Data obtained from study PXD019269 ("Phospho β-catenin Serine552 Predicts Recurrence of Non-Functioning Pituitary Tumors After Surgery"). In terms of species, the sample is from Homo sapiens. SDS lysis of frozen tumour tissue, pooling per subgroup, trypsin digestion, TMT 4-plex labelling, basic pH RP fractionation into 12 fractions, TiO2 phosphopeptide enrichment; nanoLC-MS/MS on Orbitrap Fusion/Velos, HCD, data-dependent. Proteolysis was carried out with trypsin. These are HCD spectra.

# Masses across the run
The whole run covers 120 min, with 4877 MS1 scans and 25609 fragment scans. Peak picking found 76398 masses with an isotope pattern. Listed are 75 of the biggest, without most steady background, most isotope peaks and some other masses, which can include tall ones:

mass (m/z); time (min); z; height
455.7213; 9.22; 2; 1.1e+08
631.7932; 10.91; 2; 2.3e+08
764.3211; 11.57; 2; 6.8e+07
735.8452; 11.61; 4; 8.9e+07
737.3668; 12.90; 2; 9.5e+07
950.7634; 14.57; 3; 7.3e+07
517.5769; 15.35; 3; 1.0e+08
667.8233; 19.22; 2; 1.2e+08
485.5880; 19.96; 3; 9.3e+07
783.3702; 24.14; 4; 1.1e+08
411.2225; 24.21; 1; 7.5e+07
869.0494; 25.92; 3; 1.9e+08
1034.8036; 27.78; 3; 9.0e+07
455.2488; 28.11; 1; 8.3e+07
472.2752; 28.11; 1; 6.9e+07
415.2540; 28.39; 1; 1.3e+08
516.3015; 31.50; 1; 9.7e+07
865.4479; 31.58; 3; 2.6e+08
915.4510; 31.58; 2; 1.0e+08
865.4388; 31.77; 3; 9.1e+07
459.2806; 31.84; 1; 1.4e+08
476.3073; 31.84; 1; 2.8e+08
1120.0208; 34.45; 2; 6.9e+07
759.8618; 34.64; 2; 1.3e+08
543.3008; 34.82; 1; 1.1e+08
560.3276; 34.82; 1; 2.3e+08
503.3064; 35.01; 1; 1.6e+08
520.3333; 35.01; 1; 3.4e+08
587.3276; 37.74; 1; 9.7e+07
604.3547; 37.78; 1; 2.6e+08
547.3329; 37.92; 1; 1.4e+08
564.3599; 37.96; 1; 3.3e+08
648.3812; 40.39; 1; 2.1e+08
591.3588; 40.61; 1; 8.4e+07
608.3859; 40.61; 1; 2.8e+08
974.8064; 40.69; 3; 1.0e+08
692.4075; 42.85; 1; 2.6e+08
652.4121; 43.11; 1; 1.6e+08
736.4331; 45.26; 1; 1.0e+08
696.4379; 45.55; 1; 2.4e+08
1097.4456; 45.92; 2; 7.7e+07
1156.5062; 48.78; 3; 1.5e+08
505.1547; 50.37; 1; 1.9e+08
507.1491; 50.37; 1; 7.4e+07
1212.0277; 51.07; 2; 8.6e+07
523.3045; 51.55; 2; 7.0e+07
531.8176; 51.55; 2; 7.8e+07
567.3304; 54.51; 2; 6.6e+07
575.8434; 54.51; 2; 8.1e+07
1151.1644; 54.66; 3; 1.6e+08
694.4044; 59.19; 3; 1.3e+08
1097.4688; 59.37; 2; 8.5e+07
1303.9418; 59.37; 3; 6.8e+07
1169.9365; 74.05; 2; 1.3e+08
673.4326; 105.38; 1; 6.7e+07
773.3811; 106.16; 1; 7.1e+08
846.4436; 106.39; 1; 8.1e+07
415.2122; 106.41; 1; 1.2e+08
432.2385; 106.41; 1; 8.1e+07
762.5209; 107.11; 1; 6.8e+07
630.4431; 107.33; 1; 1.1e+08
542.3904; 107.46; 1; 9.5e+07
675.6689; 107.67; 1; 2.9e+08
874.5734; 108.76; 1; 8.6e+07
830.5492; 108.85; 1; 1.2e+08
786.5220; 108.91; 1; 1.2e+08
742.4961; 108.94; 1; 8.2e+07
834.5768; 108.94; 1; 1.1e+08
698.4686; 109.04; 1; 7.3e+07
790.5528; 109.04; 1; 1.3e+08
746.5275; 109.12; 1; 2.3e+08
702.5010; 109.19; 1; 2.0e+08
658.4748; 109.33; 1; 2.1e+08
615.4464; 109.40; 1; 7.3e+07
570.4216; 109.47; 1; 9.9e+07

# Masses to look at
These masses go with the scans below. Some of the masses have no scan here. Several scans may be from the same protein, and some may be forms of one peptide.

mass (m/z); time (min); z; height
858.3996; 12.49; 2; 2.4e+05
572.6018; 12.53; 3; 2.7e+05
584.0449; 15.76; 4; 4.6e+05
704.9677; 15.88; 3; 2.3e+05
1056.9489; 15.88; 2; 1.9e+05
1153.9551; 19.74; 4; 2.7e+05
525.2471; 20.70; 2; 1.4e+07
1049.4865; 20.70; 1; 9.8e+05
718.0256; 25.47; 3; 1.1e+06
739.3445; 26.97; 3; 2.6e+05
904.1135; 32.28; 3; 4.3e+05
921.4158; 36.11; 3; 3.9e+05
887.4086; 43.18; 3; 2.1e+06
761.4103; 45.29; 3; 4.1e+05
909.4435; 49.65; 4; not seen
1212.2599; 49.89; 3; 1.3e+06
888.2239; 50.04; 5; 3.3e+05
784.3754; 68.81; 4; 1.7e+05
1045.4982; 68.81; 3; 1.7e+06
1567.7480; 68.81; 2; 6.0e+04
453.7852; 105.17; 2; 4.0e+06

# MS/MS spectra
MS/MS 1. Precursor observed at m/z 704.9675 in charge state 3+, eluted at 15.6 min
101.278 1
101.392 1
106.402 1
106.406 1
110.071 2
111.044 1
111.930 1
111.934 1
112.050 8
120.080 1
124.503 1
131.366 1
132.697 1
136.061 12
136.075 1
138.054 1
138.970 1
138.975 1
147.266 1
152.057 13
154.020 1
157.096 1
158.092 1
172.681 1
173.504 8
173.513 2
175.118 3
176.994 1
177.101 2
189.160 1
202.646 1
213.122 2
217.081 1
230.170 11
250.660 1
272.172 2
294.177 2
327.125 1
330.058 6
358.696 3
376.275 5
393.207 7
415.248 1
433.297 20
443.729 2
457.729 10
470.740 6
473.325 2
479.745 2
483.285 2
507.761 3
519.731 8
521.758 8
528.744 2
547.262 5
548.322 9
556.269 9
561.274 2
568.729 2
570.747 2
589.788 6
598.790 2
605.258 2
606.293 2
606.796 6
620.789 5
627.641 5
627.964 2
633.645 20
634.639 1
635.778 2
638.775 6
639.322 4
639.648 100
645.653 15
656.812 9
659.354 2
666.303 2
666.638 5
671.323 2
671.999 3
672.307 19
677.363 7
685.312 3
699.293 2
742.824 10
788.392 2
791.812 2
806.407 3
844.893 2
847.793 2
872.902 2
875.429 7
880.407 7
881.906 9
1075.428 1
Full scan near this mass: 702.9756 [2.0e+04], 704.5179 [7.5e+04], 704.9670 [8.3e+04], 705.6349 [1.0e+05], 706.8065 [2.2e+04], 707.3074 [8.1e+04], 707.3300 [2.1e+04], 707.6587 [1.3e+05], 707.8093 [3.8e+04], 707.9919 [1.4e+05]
Annotated peaks: 376.275: y1; 433.297: y2; 548.322: y3; 677.363: y4; 806.407: y5; 250.660: b3++; 294.177: b4++; 358.696: b5++; 570.747: b8++; 659.354: y4-H2O; 788.392: y5-H2O; 875.429: y6-H3PO4; 483.285: b3-NH3; 393.207: b6-H3PO4++; 457.729: b7-H3PO4++; 521.758: b8-H3PO4++; 605.258: b9-H3PO4++; 791.812: b12-H3PO4++; 672.307: precursor-H3PO4+++; 699.293: precursor-NH3+++; 230.170: intact tag
Leading candidate: [TMT6plex]-GRGSES[Phospho]EQS[Phospho]EEDGK[TMT6plex]
Probability correct: 0.98
Source protein: AP-3 complex subunit beta-2 (AP3B2, Q13367)

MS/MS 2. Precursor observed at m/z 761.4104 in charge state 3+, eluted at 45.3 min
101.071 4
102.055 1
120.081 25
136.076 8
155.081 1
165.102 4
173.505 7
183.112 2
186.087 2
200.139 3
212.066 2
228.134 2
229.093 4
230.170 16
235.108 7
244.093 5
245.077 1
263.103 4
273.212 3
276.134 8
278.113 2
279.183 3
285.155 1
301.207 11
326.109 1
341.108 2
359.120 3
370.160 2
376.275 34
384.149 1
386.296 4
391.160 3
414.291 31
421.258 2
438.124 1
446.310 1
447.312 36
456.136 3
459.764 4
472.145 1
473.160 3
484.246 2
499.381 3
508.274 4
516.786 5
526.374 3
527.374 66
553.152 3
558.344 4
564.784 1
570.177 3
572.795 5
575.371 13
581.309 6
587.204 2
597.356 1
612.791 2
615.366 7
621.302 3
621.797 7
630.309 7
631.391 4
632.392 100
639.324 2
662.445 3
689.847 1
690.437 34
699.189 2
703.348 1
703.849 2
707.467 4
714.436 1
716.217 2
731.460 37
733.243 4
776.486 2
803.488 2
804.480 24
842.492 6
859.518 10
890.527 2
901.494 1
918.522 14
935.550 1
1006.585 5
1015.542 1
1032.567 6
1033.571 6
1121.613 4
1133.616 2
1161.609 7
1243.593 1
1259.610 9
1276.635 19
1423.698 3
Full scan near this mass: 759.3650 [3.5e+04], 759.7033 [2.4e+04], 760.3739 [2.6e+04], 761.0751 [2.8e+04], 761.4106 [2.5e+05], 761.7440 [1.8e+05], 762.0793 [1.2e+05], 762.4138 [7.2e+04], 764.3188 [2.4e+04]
Annotated peaks: 376.275: y1; 447.312: y2; 575.371: y3; 632.392: y4; 731.460: y5; 859.518: y6; 1006.585: y7; 1121.613: y8; 301.207: b1; 414.291: b2; 527.374: b3; 690.437: b4; 804.480: b5; 918.522: b6; 1032.567: b7; 1161.609: b8; 1276.635: b9; 1423.698: b10; 558.344: y3-NH3; 615.366: y4-NH3; 714.436: y5-NH3; 842.492: y6-NH3; 901.494: b6-NH3; 1015.542: b7-NH3; 1259.610: b9-NH3; 273.212: a1; 386.296: a2; 499.381: a3; 662.445: a4; 776.486: a5; 890.527: a6; 1133.616: a8; 186.087: internal GQ; 200.139: internal QV-CO; 228.134: internal QV; 229.093: internal NN; 235.108: internal DF-CO; 244.093: internal NE; 245.077: internal ED; 263.103: internal DF; 276.134: internal FQ; 278.113: internal YN; 285.155: internal QVG; 341.108: internal NED-H2O; 359.120: internal NED; 391.160: internal DFQ; 473.160: internal NNED; 101.071: Imm-Q; 102.055: Imm-E; 120.081: Imm-F; 136.076: Imm-Y; 230.170: intact tag; 1033.571: b7 M+1
Leading candidate: [TMT6plex]-AIIYNNNEDFQVGQAK[TMT6plex]
Probability correct: 0.99
Source protein: Transketolase (TKT, P29401)

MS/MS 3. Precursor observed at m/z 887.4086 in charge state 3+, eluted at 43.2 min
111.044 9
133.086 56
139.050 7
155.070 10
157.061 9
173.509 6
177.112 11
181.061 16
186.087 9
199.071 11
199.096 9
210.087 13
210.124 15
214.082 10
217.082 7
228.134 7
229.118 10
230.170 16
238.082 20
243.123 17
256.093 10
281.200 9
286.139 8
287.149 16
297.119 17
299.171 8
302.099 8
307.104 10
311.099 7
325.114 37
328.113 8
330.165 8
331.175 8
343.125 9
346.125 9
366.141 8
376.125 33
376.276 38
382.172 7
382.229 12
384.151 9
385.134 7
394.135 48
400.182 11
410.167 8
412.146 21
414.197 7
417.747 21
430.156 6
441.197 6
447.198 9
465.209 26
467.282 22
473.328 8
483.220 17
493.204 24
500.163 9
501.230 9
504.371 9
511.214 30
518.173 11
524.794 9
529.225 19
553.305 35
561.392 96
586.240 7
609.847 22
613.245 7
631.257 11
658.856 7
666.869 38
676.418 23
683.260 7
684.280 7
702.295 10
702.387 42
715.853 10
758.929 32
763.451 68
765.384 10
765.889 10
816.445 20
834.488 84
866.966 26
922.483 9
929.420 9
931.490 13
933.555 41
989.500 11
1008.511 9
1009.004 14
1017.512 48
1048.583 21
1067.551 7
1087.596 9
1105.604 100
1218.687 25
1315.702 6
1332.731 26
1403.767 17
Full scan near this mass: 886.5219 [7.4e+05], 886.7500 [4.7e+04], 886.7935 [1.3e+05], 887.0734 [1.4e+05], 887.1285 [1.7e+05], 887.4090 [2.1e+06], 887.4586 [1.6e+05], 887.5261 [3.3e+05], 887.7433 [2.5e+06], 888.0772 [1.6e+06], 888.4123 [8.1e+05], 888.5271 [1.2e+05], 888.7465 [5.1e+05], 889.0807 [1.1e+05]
Annotated peaks: none
Leading candidate: not identified

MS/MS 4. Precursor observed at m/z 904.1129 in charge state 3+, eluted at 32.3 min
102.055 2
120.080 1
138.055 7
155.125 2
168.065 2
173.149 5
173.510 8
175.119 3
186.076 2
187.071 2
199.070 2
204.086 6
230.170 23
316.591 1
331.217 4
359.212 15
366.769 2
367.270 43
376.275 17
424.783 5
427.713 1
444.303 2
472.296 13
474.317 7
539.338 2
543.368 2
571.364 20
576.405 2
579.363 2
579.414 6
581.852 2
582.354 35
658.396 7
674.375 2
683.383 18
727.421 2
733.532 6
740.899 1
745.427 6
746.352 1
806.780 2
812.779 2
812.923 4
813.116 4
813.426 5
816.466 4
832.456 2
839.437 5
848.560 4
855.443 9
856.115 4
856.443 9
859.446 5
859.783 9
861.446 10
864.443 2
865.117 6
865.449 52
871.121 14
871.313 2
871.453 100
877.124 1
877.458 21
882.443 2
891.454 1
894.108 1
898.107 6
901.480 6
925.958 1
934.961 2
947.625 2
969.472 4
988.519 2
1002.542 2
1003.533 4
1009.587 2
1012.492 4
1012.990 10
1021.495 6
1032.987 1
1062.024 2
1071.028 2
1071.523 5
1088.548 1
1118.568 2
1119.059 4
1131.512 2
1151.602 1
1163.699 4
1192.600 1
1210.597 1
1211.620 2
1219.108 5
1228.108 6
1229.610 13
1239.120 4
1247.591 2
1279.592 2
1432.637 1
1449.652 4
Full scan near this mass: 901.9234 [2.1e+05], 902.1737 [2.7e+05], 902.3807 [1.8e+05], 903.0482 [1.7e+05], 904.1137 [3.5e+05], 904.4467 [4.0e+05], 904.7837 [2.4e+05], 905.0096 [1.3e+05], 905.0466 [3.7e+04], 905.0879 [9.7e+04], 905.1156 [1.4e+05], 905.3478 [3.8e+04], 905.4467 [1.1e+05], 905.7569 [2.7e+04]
Annotated peaks: 376.275: y1; 733.532: y2; 367.270: y2++; 848.560: y3; 424.783: y3++; 947.625: y4; 474.317: y4++; 1163.699: y6; 582.354: y6++; 683.383: y8++; 740.899: y9++; 812.923: y11++; 856.443: y12++; 359.212: b1; 472.296: b2; 571.364: b3; 658.396: b4; 745.427: b5; 832.456: b6; 674.375: y8-H2O++; 1021.495: y16-H3PO4++; 1071.028: y17-H3PO4++; 727.421: b5-H2O; 901.480: b7-H3PO4; 988.519: b8-H3PO4; 1247.591: b11-H3PO4; 1449.652: b13-H3PO4; 331.217: a1; 444.303: a2; 543.368: a3; 871.453: precursor-H3PO4+++; 898.107: precursor-H2O+++; 102.055: Imm-E; 230.170: intact tag; 813.426: y11++ M+1; 1071.523: y17-H3PO4++ M+1
Leading candidate: [TMT6plex]-ELVSSSS[Phospho]SGSDSDSEVDK[TMT6plex]K[TMT6plex]
Probability correct: 0.85
Could also be: [TMT6plex]-ELVSSS[Phospho]SSGSDSDSEVDK[TMT6plex]K[TMT6plex] (0.10)
Positional isomers that this scan does not fully resolve.
Source protein: Activated RNA polymerase II transcriptional coactivator p15 (SUB1, P53999)

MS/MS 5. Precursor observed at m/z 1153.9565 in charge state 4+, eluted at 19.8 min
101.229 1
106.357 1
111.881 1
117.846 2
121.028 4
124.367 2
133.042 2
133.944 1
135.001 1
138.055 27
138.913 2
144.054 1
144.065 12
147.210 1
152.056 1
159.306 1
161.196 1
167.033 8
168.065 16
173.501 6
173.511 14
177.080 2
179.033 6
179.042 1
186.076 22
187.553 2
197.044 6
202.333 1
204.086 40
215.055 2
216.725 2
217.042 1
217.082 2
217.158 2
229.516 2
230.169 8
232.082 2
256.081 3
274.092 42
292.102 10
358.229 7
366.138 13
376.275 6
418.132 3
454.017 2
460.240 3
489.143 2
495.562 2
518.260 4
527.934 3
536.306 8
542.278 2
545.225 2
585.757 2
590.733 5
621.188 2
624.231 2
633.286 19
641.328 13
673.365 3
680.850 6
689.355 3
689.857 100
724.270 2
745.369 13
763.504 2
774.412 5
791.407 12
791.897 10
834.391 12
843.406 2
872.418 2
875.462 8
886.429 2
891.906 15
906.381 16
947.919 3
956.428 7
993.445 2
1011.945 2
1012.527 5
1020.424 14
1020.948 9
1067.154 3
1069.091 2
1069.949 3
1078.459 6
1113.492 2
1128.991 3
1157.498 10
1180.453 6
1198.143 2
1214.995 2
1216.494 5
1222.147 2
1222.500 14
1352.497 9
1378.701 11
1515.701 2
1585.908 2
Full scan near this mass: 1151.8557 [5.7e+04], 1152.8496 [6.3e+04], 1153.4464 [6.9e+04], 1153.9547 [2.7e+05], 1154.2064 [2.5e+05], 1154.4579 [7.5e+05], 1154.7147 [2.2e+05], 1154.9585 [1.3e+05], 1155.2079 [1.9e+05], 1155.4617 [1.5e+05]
Annotated peaks: 376.275: y1; 536.306: y2; 673.365: y3; 774.412: y4; 875.462: y5; 1012.527: y6; 542.278: y7++; 641.328: y9++; 1378.701: y10; 689.857: y10++; 460.240: y10+++; 834.391: y12++; 891.906: y13++; 956.428: y14++; 1020.948: y15++; 1078.459: y16++; 1128.991: y17++; 1157.498: y18++; 358.229: b1; 518.260: b2; 633.286: b3; 906.381: b6; 1020.424: b7; 1180.453: b8; 1352.497: b10; 680.850: y10-H2O++; 745.369: y11-H2O++; 947.919: y14-NH3++; 1011.945: y15-H2O++; 1069.949: y16-NH3++; 138.055: HexNAc fragment oxonium; 144.065: HexNAc fragment oxonium; 168.065: HexNAc-2H2O oxonium; 186.076: HexNAc-H2O oxonium; 204.086: HexNAc oxonium; 274.092: NeuAc-H2O oxonium; 292.102: NeuAc oxonium; 366.138: HexHexNAc oxonium; 1222.500: Y0+++; 217.082: internal TD; 489.143: internal DEED; 133.042: Imm-C(cam); 230.169: intact tag
Leading candidate: [TMT6plex]-QC[Carbamidomethyl]DGTDNC[Carbamidomethyl]GDGTDEEDC[Carbamidomethyl]EPPTAHTTHC[Carbamidomethyl]K[TMT6plex] and O-linked sugar of composition HexNAc1Hex1NeuAc2 (+947.323 Da), position not fixed by the fragments
Probability correct: 0.90
Source protein: Prolow-density lipoprotein receptor-related protein 1 (LRP1, Q07954)

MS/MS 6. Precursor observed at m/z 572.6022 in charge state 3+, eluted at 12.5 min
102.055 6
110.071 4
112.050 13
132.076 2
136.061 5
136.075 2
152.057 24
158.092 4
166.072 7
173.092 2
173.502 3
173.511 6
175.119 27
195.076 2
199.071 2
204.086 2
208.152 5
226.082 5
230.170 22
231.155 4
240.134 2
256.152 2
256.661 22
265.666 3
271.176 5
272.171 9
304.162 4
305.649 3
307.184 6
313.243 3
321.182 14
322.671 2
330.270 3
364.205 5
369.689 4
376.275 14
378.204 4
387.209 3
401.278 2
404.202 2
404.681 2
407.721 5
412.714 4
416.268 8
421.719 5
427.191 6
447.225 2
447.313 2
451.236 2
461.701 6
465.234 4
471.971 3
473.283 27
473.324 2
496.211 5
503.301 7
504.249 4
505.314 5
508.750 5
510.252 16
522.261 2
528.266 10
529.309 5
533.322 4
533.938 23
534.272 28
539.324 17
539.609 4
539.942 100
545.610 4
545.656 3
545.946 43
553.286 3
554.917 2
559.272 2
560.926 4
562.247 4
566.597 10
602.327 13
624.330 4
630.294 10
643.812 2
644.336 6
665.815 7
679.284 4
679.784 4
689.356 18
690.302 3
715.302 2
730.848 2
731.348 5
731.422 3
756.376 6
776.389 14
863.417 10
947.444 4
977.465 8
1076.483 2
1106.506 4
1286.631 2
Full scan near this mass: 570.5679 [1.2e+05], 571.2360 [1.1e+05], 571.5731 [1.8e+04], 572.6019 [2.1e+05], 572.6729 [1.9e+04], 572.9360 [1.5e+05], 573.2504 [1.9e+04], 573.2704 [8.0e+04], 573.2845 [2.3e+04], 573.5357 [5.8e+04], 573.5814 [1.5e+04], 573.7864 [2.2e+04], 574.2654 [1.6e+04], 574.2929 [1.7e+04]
Annotated peaks: 175.119: y1; 473.283: y5; 602.327: y6; 689.356: y7; 776.389: y8; 863.417: y9; 977.465: y10; 1106.506: y11; 305.649: b3++; 427.191: b5++; 679.284: b11++; 158.092: y1-NH3; 271.176: y2-NH3; 256.661: b3-H3PO4++; 321.182: b4-H3PO4++; 378.204: b5-H3PO4++; 421.719: b6-H3PO4++; 461.701: b6-H2O++; 465.234: b7-H3PO4++; 508.750: b8-H3PO4++; 630.294: b11-H3PO4++; 665.815: b12-H3PO4++; 539.942: precursor-H3PO4+++; 566.597: precursor-H2O+++; 102.055: Imm-E; 230.170: intact tag; 679.784: b11++ M+1
Leading candidate: [TMT6plex]-RGS[Phospho]ENSSSEGGALR
Probability correct: 0.99
Source protein: Guanine nucleotide exchange factor DBS (MCF2L, O15068)

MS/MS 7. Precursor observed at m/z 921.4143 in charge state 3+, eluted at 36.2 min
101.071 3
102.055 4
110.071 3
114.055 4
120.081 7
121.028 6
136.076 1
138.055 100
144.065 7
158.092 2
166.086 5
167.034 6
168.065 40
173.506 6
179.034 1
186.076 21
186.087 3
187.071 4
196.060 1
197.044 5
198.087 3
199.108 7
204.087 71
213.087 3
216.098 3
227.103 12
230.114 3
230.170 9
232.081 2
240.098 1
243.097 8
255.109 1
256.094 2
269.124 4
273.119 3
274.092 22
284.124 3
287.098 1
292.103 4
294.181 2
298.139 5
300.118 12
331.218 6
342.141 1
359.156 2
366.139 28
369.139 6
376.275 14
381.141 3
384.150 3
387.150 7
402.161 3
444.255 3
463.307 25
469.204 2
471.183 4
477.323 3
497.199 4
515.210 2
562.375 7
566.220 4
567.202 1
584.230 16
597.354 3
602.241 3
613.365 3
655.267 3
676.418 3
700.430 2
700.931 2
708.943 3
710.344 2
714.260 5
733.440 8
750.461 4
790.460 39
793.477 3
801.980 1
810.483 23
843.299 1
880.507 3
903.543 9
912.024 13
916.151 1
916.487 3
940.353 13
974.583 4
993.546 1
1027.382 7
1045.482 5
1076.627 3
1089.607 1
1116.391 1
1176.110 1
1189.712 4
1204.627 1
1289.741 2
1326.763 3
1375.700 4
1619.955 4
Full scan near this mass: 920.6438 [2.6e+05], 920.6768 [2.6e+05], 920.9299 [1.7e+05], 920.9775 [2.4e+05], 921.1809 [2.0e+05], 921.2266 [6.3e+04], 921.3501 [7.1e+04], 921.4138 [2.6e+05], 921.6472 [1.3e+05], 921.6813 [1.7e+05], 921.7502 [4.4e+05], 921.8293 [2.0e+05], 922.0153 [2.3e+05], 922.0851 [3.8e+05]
Annotated peaks: 376.275: y1; 463.307: y2; 562.375: y3; 676.418: y4; 733.440: y5; 790.460: y6; 903.543: y7; 974.583: y8; 1089.607: y9; 1204.627: y10; 1375.700: y12; 1045.482: y19++; 114.055: b1; 243.097: b2; 300.118: b3; 387.150: b4; 515.210: b5; 602.241: b6; 369.139: b4-H2O; 497.199: b5-H2O; 584.230: b6-H2O; 655.267: b7-H2O; 359.156: a4; 255.109: internal GSQ-H2O; 273.119: internal GSQ; 287.098: internal GND; 298.139: internal APE; 402.161: internal EGSQ; 469.204: internal PEAGN; 101.071: Imm-Q; 102.055: Imm-E; 230.170: intact tag
Leading candidate: [Acetyl]-AEGSQSAPEAGNDMGNDDAIGGNVSK[TMT6plex]
Probability correct: 0.99
Source protein: Cytosolic carboxypeptidase 6 (AGBL4, Q5VU57)

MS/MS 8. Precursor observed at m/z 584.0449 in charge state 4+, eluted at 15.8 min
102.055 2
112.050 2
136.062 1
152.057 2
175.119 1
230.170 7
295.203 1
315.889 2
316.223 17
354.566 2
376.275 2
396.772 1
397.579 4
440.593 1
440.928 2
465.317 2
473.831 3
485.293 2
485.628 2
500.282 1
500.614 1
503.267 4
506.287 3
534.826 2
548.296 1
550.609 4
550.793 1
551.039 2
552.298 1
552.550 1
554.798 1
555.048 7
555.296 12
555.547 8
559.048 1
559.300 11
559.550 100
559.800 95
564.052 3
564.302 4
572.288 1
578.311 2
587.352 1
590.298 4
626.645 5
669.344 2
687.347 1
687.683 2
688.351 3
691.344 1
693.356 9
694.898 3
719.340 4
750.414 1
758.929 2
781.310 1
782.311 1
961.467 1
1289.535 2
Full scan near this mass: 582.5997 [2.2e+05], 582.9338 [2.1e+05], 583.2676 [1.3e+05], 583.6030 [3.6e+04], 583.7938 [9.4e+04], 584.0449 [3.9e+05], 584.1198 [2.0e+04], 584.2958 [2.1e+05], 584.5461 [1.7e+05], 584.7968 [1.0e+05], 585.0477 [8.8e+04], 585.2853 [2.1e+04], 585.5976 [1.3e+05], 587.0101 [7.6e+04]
Annotated peaks: 376.275: y1; 473.831: y4++; 316.223: y4+++; 354.566: y5+++; 397.579: y6+++; 440.593: y7+++; 503.267: b3; 590.298: b4; 719.340: b5; 465.317: y4-NH3++; 587.352: y6-NH3++; 694.898: y8-H3PO4++; 758.929: y9-H3PO4++; 572.288: b4-H2O; 1289.535: b10-H3PO4; 691.344: a5; 559.550: precursor-H3PO4++++; 102.055: Imm-E; 230.170: intact tag; 440.928: y7+++ M+1; 559.800: precursor-H3PO4++++ M+1
Leading candidate: [TMT6plex]-GSESEQS[Phospho]EEDGK[TMT6plex]RK[TMT6plex]
Probability correct: 0.99
Source protein: AP-3 complex subunit beta-2 (AP3B2, Q13367)

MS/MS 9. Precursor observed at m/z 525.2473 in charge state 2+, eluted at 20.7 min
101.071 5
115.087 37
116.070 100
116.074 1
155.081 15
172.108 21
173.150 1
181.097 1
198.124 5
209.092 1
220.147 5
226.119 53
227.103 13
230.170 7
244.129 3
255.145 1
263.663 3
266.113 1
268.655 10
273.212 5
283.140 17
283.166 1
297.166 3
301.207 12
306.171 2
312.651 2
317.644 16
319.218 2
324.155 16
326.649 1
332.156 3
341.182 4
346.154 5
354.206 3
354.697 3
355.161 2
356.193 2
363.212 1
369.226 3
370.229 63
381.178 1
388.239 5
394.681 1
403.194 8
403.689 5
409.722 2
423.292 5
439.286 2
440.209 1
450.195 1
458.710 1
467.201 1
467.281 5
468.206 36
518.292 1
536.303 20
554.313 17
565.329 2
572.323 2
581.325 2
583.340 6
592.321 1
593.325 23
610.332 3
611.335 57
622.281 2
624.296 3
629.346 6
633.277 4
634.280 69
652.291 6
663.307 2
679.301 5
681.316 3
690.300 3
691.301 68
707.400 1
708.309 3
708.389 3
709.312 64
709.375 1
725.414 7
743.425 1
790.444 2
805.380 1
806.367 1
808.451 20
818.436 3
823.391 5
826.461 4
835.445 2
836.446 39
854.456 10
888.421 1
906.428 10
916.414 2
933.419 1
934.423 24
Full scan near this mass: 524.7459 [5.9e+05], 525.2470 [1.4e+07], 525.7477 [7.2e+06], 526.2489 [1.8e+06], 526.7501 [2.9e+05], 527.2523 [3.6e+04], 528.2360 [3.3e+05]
Annotated peaks: 116.070: y1; 244.129: y2; 341.182: y3; 301.207: b1; 468.206: b2; 652.291: b4; 709.312: b5; 806.367: b6; 934.423: b7; 226.119: y2-H2O; 227.103: y2-NH3; 324.155: y3-NH3; 381.178: y4-NH3; 370.229: b2-H3PO4; 450.195: b2-H2O; 467.281: b3-H3PO4; 554.313: b4-H3PO4; 634.280: b4-H2O; 611.335: b5-H3PO4; 691.301: b5-H2O; 708.389: b6-H3PO4; 836.446: b7-H3PO4; 916.414: b7-H2O; 273.212: a1; 440.209: a2; 624.296: a4; 681.316: a5; 906.428: a7; 155.081: internal GP; 283.140: internal GPQ; 101.071: Imm-Q; 230.170: intact tag
Leading candidate: [TMT6plex]-AS[Phospho]PSGPQP
Probability correct: 0.99
Source protein: Transforming growth factor-beta receptor type 3-like protein (TGFBR3L, H3BV60)

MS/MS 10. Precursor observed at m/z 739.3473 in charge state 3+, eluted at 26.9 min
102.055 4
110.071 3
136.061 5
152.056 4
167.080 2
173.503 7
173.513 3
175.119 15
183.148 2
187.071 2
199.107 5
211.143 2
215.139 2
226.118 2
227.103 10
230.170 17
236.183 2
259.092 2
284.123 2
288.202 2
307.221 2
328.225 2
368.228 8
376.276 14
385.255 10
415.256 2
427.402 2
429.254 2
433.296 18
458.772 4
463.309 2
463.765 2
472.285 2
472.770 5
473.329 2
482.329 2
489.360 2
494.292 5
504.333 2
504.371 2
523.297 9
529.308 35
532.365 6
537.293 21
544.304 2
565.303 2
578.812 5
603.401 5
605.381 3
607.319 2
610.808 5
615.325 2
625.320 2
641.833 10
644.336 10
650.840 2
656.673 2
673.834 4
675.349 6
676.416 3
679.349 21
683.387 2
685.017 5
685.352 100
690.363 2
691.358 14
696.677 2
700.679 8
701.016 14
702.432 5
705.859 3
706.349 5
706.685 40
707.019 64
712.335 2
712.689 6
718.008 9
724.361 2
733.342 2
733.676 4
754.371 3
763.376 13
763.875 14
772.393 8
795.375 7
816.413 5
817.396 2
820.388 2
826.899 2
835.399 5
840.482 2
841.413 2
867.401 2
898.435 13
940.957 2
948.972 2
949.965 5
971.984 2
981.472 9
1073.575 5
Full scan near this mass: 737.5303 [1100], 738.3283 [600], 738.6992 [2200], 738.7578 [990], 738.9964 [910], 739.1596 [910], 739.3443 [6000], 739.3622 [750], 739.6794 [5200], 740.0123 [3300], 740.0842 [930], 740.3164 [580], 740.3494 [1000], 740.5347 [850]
Annotated peaks: 175.119: y1; 288.202: y2; 385.255: y3; 472.285: y4; 529.308: y5; 644.336: y6; 772.393: y7; 429.254: b6++; 472.770: b7++; 1073.575: b8; 537.293: b8++; 610.808: b9++; 368.228: y3-NH3; 841.413: y8-H3PO4; 898.435: y9-H3PO4; 482.329: b2-NH3; 840.482: b6-NH3; 463.765: b7-H2O++; 673.834: b11-H3PO4++; 795.375: b13-H3PO4++; 867.401: b15-H3PO4++; 706.685: precursor-H3PO4+++; 718.008: precursor-CH4SO+++; 733.342: precursor-H2O+++; 102.055: Imm-E; 230.170: intact tag; 707.019: precursor-H3PO4+++ M+1; 733.676: precursor-H2O+++ M+1
Leading candidate: [TMT6plex]-RLPSSSSEM[Oxidation]GS[Phospho]QDGSPLR
Probability correct: 0.99
Source protein: Glutathione hydrolase 7 (GGT7, Q9UJ14)

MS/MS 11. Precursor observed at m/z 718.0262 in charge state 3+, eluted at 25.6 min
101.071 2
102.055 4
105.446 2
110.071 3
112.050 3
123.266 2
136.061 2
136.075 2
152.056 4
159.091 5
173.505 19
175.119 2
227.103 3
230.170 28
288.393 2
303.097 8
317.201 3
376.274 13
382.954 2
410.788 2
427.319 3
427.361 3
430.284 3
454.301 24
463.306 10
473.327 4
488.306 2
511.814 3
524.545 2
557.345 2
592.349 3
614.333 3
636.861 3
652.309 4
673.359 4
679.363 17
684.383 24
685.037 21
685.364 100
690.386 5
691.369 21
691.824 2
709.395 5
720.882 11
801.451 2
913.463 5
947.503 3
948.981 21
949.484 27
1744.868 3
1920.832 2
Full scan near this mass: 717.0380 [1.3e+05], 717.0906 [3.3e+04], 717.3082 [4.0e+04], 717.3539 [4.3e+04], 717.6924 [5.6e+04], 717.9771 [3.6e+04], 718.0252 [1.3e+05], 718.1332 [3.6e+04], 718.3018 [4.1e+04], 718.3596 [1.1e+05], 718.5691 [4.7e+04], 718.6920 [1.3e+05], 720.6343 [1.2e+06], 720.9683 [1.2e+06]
Annotated peaks: 376.274: y1; 463.306: y2; 410.788: y3++; 454.301: y4++; 511.814: y5++; 720.882: y9++; 317.201: b1; 430.284: b2; 614.333: b4-H3PO4; 685.364: precursor-H3PO4+++; 102.055: Imm-E; 230.170: intact tag
Leading candidate: [TMT6plex]-SLS[Phospho]DSESDDSK[TMT6plex]SK[TMT6plex]
Probability correct: 0.90
Source protein: Chromobox protein homolog 3 (CBX3, Q13185)

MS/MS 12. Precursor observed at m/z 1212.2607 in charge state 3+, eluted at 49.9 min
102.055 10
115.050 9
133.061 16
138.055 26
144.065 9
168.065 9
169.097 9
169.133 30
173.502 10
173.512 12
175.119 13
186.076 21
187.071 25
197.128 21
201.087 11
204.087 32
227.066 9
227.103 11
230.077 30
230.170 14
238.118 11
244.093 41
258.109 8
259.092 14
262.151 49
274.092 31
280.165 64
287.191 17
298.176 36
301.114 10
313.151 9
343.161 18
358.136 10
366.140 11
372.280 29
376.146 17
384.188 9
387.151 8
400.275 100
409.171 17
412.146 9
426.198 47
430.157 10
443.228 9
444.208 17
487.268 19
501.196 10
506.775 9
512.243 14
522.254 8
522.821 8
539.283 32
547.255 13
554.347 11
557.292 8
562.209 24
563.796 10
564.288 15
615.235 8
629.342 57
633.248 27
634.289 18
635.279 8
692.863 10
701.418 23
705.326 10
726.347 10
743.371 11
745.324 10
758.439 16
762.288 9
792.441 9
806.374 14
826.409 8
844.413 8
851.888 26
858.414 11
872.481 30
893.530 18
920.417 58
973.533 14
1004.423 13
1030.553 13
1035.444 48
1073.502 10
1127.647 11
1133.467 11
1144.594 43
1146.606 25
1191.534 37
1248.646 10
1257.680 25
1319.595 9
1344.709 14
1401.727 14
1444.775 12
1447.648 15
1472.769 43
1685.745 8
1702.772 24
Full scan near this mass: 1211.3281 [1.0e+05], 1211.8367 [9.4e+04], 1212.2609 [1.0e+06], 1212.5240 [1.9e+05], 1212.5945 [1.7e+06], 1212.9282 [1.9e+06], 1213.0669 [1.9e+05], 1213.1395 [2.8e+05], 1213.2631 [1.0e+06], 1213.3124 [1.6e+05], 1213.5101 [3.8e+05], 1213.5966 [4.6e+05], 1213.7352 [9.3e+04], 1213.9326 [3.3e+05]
Annotated peaks: 175.119: y1; 262.151: y2; 547.255: y5; 634.289: y6; 705.326: y7; 806.374: y8; 920.417: y9; 1035.444: y10; 1191.534: y12; 1319.595: y13; 1447.648: y15; 1702.772: y18; 851.888: y18++; 287.191: b1; 400.275: b2; 554.347: b4; 701.418: b5; 758.439: b6; 872.481: b7; 973.533: b8; 1030.553: b9; 1144.594: b10; 1257.680: b11; 1344.709: b12; 1401.727: b13; 1472.769: b14; 1685.745: y18-NH3; 1073.502: y22-NH3++; 372.280: a2; 1444.775: a14; 280.165: internal PVT-H2O; 298.176: internal PVT; 313.151: internal SGAP; 384.188: internal PSAGA; 512.243: internal PSAGAQ; 230.170: intact tag
Leading candidate: [TMT6plex]-GIPGFGNTGNISGAPVTYPSAGAQGVN[Deamidated]NTASGNNSR
Probability correct: 0.95
Source protein: ATP-dependent RNA helicase DDX42 (DDX42, Q86XP3)

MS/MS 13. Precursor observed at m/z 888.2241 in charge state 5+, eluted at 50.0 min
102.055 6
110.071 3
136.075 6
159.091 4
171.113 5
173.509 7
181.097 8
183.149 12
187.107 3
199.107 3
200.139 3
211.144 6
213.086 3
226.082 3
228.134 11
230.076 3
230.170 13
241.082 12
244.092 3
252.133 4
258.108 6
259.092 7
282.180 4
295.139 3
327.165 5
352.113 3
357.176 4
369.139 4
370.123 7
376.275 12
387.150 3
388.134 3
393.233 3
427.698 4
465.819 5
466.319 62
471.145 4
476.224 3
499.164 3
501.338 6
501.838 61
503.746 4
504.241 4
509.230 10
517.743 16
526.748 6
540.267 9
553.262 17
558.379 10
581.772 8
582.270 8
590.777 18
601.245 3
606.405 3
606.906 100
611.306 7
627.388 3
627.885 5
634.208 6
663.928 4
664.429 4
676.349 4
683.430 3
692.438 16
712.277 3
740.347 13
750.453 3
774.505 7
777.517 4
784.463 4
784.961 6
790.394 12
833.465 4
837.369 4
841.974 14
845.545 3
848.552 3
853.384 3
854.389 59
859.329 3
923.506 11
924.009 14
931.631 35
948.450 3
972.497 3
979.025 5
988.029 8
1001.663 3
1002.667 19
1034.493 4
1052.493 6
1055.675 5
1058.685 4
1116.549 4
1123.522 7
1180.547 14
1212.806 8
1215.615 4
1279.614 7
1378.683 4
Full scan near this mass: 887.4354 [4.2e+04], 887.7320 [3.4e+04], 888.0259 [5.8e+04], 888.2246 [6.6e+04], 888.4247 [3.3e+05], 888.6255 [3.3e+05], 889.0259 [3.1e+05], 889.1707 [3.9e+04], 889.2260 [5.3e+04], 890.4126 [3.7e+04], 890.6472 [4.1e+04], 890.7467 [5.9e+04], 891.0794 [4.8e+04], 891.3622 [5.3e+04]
Annotated peaks: 376.275: y1; 931.631: y4; 466.319: y4++; 1002.667: y5; 501.838: y5++; 558.379: y6++; 1212.806: y7; 606.906: y7++; 663.928: y8++; 692.438: y9++; 972.497: y13++; 393.233: b1; 540.267: b2; 611.306: b3; 740.347: b4; 854.389: b5; 1052.493: b7; 1123.522: b8; 1180.547: b9; 1279.614: b10; 1378.683: b11; 683.430: y9-H2O++; 784.463: y11-H3PO4++; 841.974: y12-H3PO4++; 923.506: y13-H3PO4++; 988.029: y14-H3PO4++; 676.349: b4-CH4SO; 790.394: b5-CH4SO; 837.369: b5-NH3; 1116.549: b9-CH4SO; 1215.615: b10-CH4SO; 171.113: internal PT-CO; 181.097: internal PT-H2O; 183.149: internal PI-CO; 199.107: internal PT; 200.139: internal VQ-CO; 211.144: internal PI; 226.082: internal EN-H2O; 228.134: internal VQ; 230.076: internal DN; 241.082: internal EE-H2O; 244.092: internal EN; 258.108: internal QE; 259.092: internal EE; 282.180: internal PIA; 327.165: internal PTAG; 357.176: internal VQE; 369.139: internal QEE-H2O; 370.123: internal EEE-H2O; 387.150: internal QEE; 388.134: internal EEE; 102.055: Imm-E; 136.075: Imm-Y; 230.170: intact tag; 664.429: y8++ M+1; 784.961: y11-H3PO4++ M+1; 924.009: y13-H3PO4++ M+1
Leading candidate: [TMT6plex]-YM[Oxidation]AENPTAGVVQEEEEDNLEYDS[Phospho]DGNPIAPTK[TMT6plex]K[TMT6plex]
Probability correct: 0.99
Source protein: ATP-dependent RNA helicase DDX42 (DDX42, Q86XP3)

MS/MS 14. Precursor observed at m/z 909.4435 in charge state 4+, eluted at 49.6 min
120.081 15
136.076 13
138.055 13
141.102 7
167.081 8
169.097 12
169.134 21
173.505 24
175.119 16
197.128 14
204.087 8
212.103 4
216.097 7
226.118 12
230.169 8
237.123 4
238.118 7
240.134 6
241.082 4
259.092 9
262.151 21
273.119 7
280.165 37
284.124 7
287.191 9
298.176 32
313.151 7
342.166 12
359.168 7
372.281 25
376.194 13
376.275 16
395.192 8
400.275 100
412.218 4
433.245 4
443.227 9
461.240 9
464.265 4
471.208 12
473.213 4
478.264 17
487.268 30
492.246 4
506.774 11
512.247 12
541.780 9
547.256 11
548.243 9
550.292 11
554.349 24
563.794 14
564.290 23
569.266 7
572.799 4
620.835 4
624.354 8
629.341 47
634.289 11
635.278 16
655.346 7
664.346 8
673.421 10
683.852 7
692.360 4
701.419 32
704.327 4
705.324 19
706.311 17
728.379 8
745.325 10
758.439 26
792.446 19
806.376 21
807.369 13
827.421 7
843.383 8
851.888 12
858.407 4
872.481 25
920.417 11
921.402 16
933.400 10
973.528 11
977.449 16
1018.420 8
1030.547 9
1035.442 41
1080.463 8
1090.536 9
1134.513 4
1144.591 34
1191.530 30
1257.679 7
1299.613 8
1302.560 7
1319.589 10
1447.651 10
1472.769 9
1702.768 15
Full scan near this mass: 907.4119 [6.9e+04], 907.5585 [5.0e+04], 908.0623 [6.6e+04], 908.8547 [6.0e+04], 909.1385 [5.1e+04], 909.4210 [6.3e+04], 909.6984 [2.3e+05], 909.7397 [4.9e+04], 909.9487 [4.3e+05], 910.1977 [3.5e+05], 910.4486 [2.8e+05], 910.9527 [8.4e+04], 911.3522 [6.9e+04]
Same neutral mass as scan 12, in a different charge state and at about the same time. A modification may sit on another residue here, which would move the fragments between the two sites. Recurring here: that scan's y7, y8, y10, y12, y13, y15, y18 and y18++.
Annotated peaks: 175.119: y1; 262.151: y2; 376.194: y3; 547.256: y5; 634.289: y6; 705.324: y7; 806.376: y8; 921.402: y9; 1035.442: y10; 1134.513: y11; 1191.530: y12; 1319.589: y13; 1447.651: y15; 1702.768: y18; 851.888: y18++; 287.191: b1; 400.275: b2; 554.349: b4; 701.419: b5; 758.439: b6; 872.481: b7; 973.528: b8; 1030.547: b9; 1144.591: b10; 1257.679: b11; 1472.769: b14; 359.168: y3-NH3; 473.213: y4-NH3; 1018.420: y10-NH3; 1302.560: y13-NH3; 843.383: y18-NH3++; 372.281: a2; 673.421: a5; 141.102: internal AP-CO; 169.097: internal AP; 169.134: internal PV-CO; 197.128: internal PV; 216.097: internal NT; 226.118: internal GAP; 273.119: internal GNT; 280.165: internal PVT-H2O; 298.176: internal PVT; 313.151: internal SGAP; 461.240: internal PVTY; 512.247: internal PSAGAQ; 120.081: Imm-F; 136.076: Imm-Y; 230.169: intact tag
Leading candidate: [TMT6plex]-GIPGFGNTGNISGAPVTYPSAGAQGVNN[Deamidated]TASGNNSR
Probability correct: 0.55
Could also be: [TMT6plex]-GIPGFGNTGNISGAPVTYPSAGAQGVN[Deamidated]NTASGNNSR (0.20); [TMT6plex]-GIPGFGNTGNISGAPVTYPSAGAQGVNNTASGN[Deamidated]NSR (0.20)
Positional isomers that this scan does not fully resolve.
Source protein: ATP-dependent RNA helicase DDX42 (DDX42, Q86XP3)

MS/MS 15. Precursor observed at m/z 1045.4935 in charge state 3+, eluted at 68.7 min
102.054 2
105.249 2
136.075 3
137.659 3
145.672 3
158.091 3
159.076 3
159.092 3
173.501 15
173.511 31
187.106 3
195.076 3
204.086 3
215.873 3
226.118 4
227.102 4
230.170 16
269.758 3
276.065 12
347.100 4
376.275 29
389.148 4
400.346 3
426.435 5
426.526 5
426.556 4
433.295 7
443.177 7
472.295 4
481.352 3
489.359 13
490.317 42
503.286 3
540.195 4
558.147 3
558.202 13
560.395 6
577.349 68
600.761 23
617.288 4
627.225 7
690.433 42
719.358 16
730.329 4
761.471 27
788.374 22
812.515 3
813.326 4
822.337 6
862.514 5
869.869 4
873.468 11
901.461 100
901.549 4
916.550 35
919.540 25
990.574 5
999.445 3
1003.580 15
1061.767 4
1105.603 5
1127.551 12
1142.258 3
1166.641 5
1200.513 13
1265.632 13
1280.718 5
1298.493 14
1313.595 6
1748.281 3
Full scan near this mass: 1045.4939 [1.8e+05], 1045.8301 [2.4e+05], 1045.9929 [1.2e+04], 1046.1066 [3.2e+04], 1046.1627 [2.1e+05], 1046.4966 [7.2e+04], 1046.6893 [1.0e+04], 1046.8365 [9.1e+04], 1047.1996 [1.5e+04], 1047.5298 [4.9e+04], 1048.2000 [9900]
Annotated peaks: 376.275: y1; 433.295: y2; 490.317: y3; 577.349: y4; 690.433: y5; 761.471: y6; 862.514: y7; 919.540: y8; 990.574: y9; 1105.603: y10; 1265.632: y11; 503.286: b2; 719.358: b4; 999.445: b6; 788.374: b5-H3PO4; 901.461: b6-H3PO4; 1127.551: b8-H3PO4; 159.076: internal GT; 227.102: internal PE; 276.065: internal C[Carbamidomethyl]D; 347.100: internal C[Carbamidomethyl]DA; 389.148: internal LC[Carbamidomethyl]D; 443.177: internal PETD; 558.202: internal PETDD; 102.054: Imm-E; 230.170: intact tag
Leading candidate: [TMT6plex]-LC[Carbamidomethyl]TDS[Phospho]LPETDDSLLC[Carbamidomethyl]DAGTAISGGK[TMT6plex]
Probability correct: 0.99
Source protein: Histone-lysine N-methyltransferase 2D (KMT2D, O14686)

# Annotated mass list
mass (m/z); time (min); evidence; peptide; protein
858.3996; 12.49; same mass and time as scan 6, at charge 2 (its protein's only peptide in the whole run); [TMT6plex]-RGS[Phospho]ENSSSEGGALR; MCF2L (rests on one peptide)
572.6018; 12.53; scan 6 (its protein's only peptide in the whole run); [TMT6plex]-RGS[Phospho]ENSSSEGGALR; MCF2L (rests on one peptide)
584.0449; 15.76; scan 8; [TMT6plex]-GSESEQS[Phospho]EEDGK[TMT6plex]RK[TMT6plex]; AP3B2
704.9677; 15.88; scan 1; [TMT6plex]-GRGSES[Phospho]EQS[Phospho]EEDGK[TMT6plex]; AP3B2
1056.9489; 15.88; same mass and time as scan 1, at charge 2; [TMT6plex]-GRGSES[Phospho]EQS[Phospho]EEDGK[TMT6plex]; AP3B2
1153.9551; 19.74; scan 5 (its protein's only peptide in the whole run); [TMT6plex]-QC[Carbamidomethyl]DGTDNC[Carbamidomethyl]GDGTDEEDC[Carbamidomethyl]EPPTAHTTHC[Carbamidomethyl]K[TMT6plex], carrying O-linked sugar of composition HexNAc1Hex1NeuAc2 (+947.323 Da) at an undetermined site; LRP1 (rests on one peptide)
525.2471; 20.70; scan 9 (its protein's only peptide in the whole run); [TMT6plex]-AS[Phospho]PSGPQP; TGFBR3L (rests on one peptide)
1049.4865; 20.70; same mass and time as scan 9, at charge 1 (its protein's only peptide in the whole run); [TMT6plex]-AS[Phospho]PSGPQP; TGFBR3L (rests on one peptide)
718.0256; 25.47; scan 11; [TMT6plex]-SLS[Phospho]DSESDDSK[TMT6plex]SK[TMT6plex]; CBX3
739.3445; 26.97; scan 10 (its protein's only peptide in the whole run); [TMT6plex]-RLPSSSSEM[Oxidation]GS[Phospho]QDGSPLR; GGT7 (rests on one peptide)
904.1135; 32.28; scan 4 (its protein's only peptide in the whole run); [TMT6plex]-ELVSSSS[Phospho]SGSDSDSEVDK[TMT6plex]K[TMT6plex] (site uncertain); SUB1 (rests on one peptide)
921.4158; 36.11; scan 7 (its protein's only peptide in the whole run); [Acetyl]-AEGSQSAPEAGNDMGNDDAIGGNVSK[TMT6plex]; AGBL4 (rests on one peptide)
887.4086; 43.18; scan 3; unlabelled; -
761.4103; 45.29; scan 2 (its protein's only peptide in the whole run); [TMT6plex]-AIIYNNNEDFQVGQAK[TMT6plex]; TKT (rests on one peptide)
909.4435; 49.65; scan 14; [TMT6plex]-GIPGFGNTGNISGAPVTYPSAGAQGVNN[Deamidated]TASGNNSR (site uncertain); DDX42
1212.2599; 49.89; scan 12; [TMT6plex]-GIPGFGNTGNISGAPVTYPSAGAQGVN[Deamidated]NTASGNNSR; DDX42
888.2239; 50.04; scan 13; [TMT6plex]-YM[Oxidation]AENPTAGVVQEEEEDNLEYDS[Phospho]DGNPIAPTK[TMT6plex]K[TMT6plex]; DDX42
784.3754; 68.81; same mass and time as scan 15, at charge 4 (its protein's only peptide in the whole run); [TMT6plex]-LC[Carbamidomethyl]TDS[Phospho]LPETDDSLLC[Carbamidomethyl]DAGTAISGGK[TMT6plex]; KMT2D (rests on one peptide)
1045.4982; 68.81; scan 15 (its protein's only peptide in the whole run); [TMT6plex]-LC[Carbamidomethyl]TDS[Phospho]LPETDDSLLC[Carbamidomethyl]DAGTAISGGK[TMT6plex]; KMT2D (rests on one peptide)
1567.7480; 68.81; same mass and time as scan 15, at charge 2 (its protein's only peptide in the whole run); [TMT6plex]-LC[Carbamidomethyl]TDS[Phospho]LPETDDSLLC[Carbamidomethyl]DAGTAISGGK[TMT6plex]; KMT2D (rests on one peptide)
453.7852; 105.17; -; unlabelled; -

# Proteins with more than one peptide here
- Scans 1 and 8: 2 peptides of AP-3 complex subunit beta-2 (AP3B2, Q13367). These scans cover residues 730-745 of its 1082 residues.
- Scans 12, 13 and 14: 2 peptides of ATP-dependent RNA helicase DDX42 (DDX42, Q86XP3). These scans cover residues 163-195 and 762-797 of its 938 residues.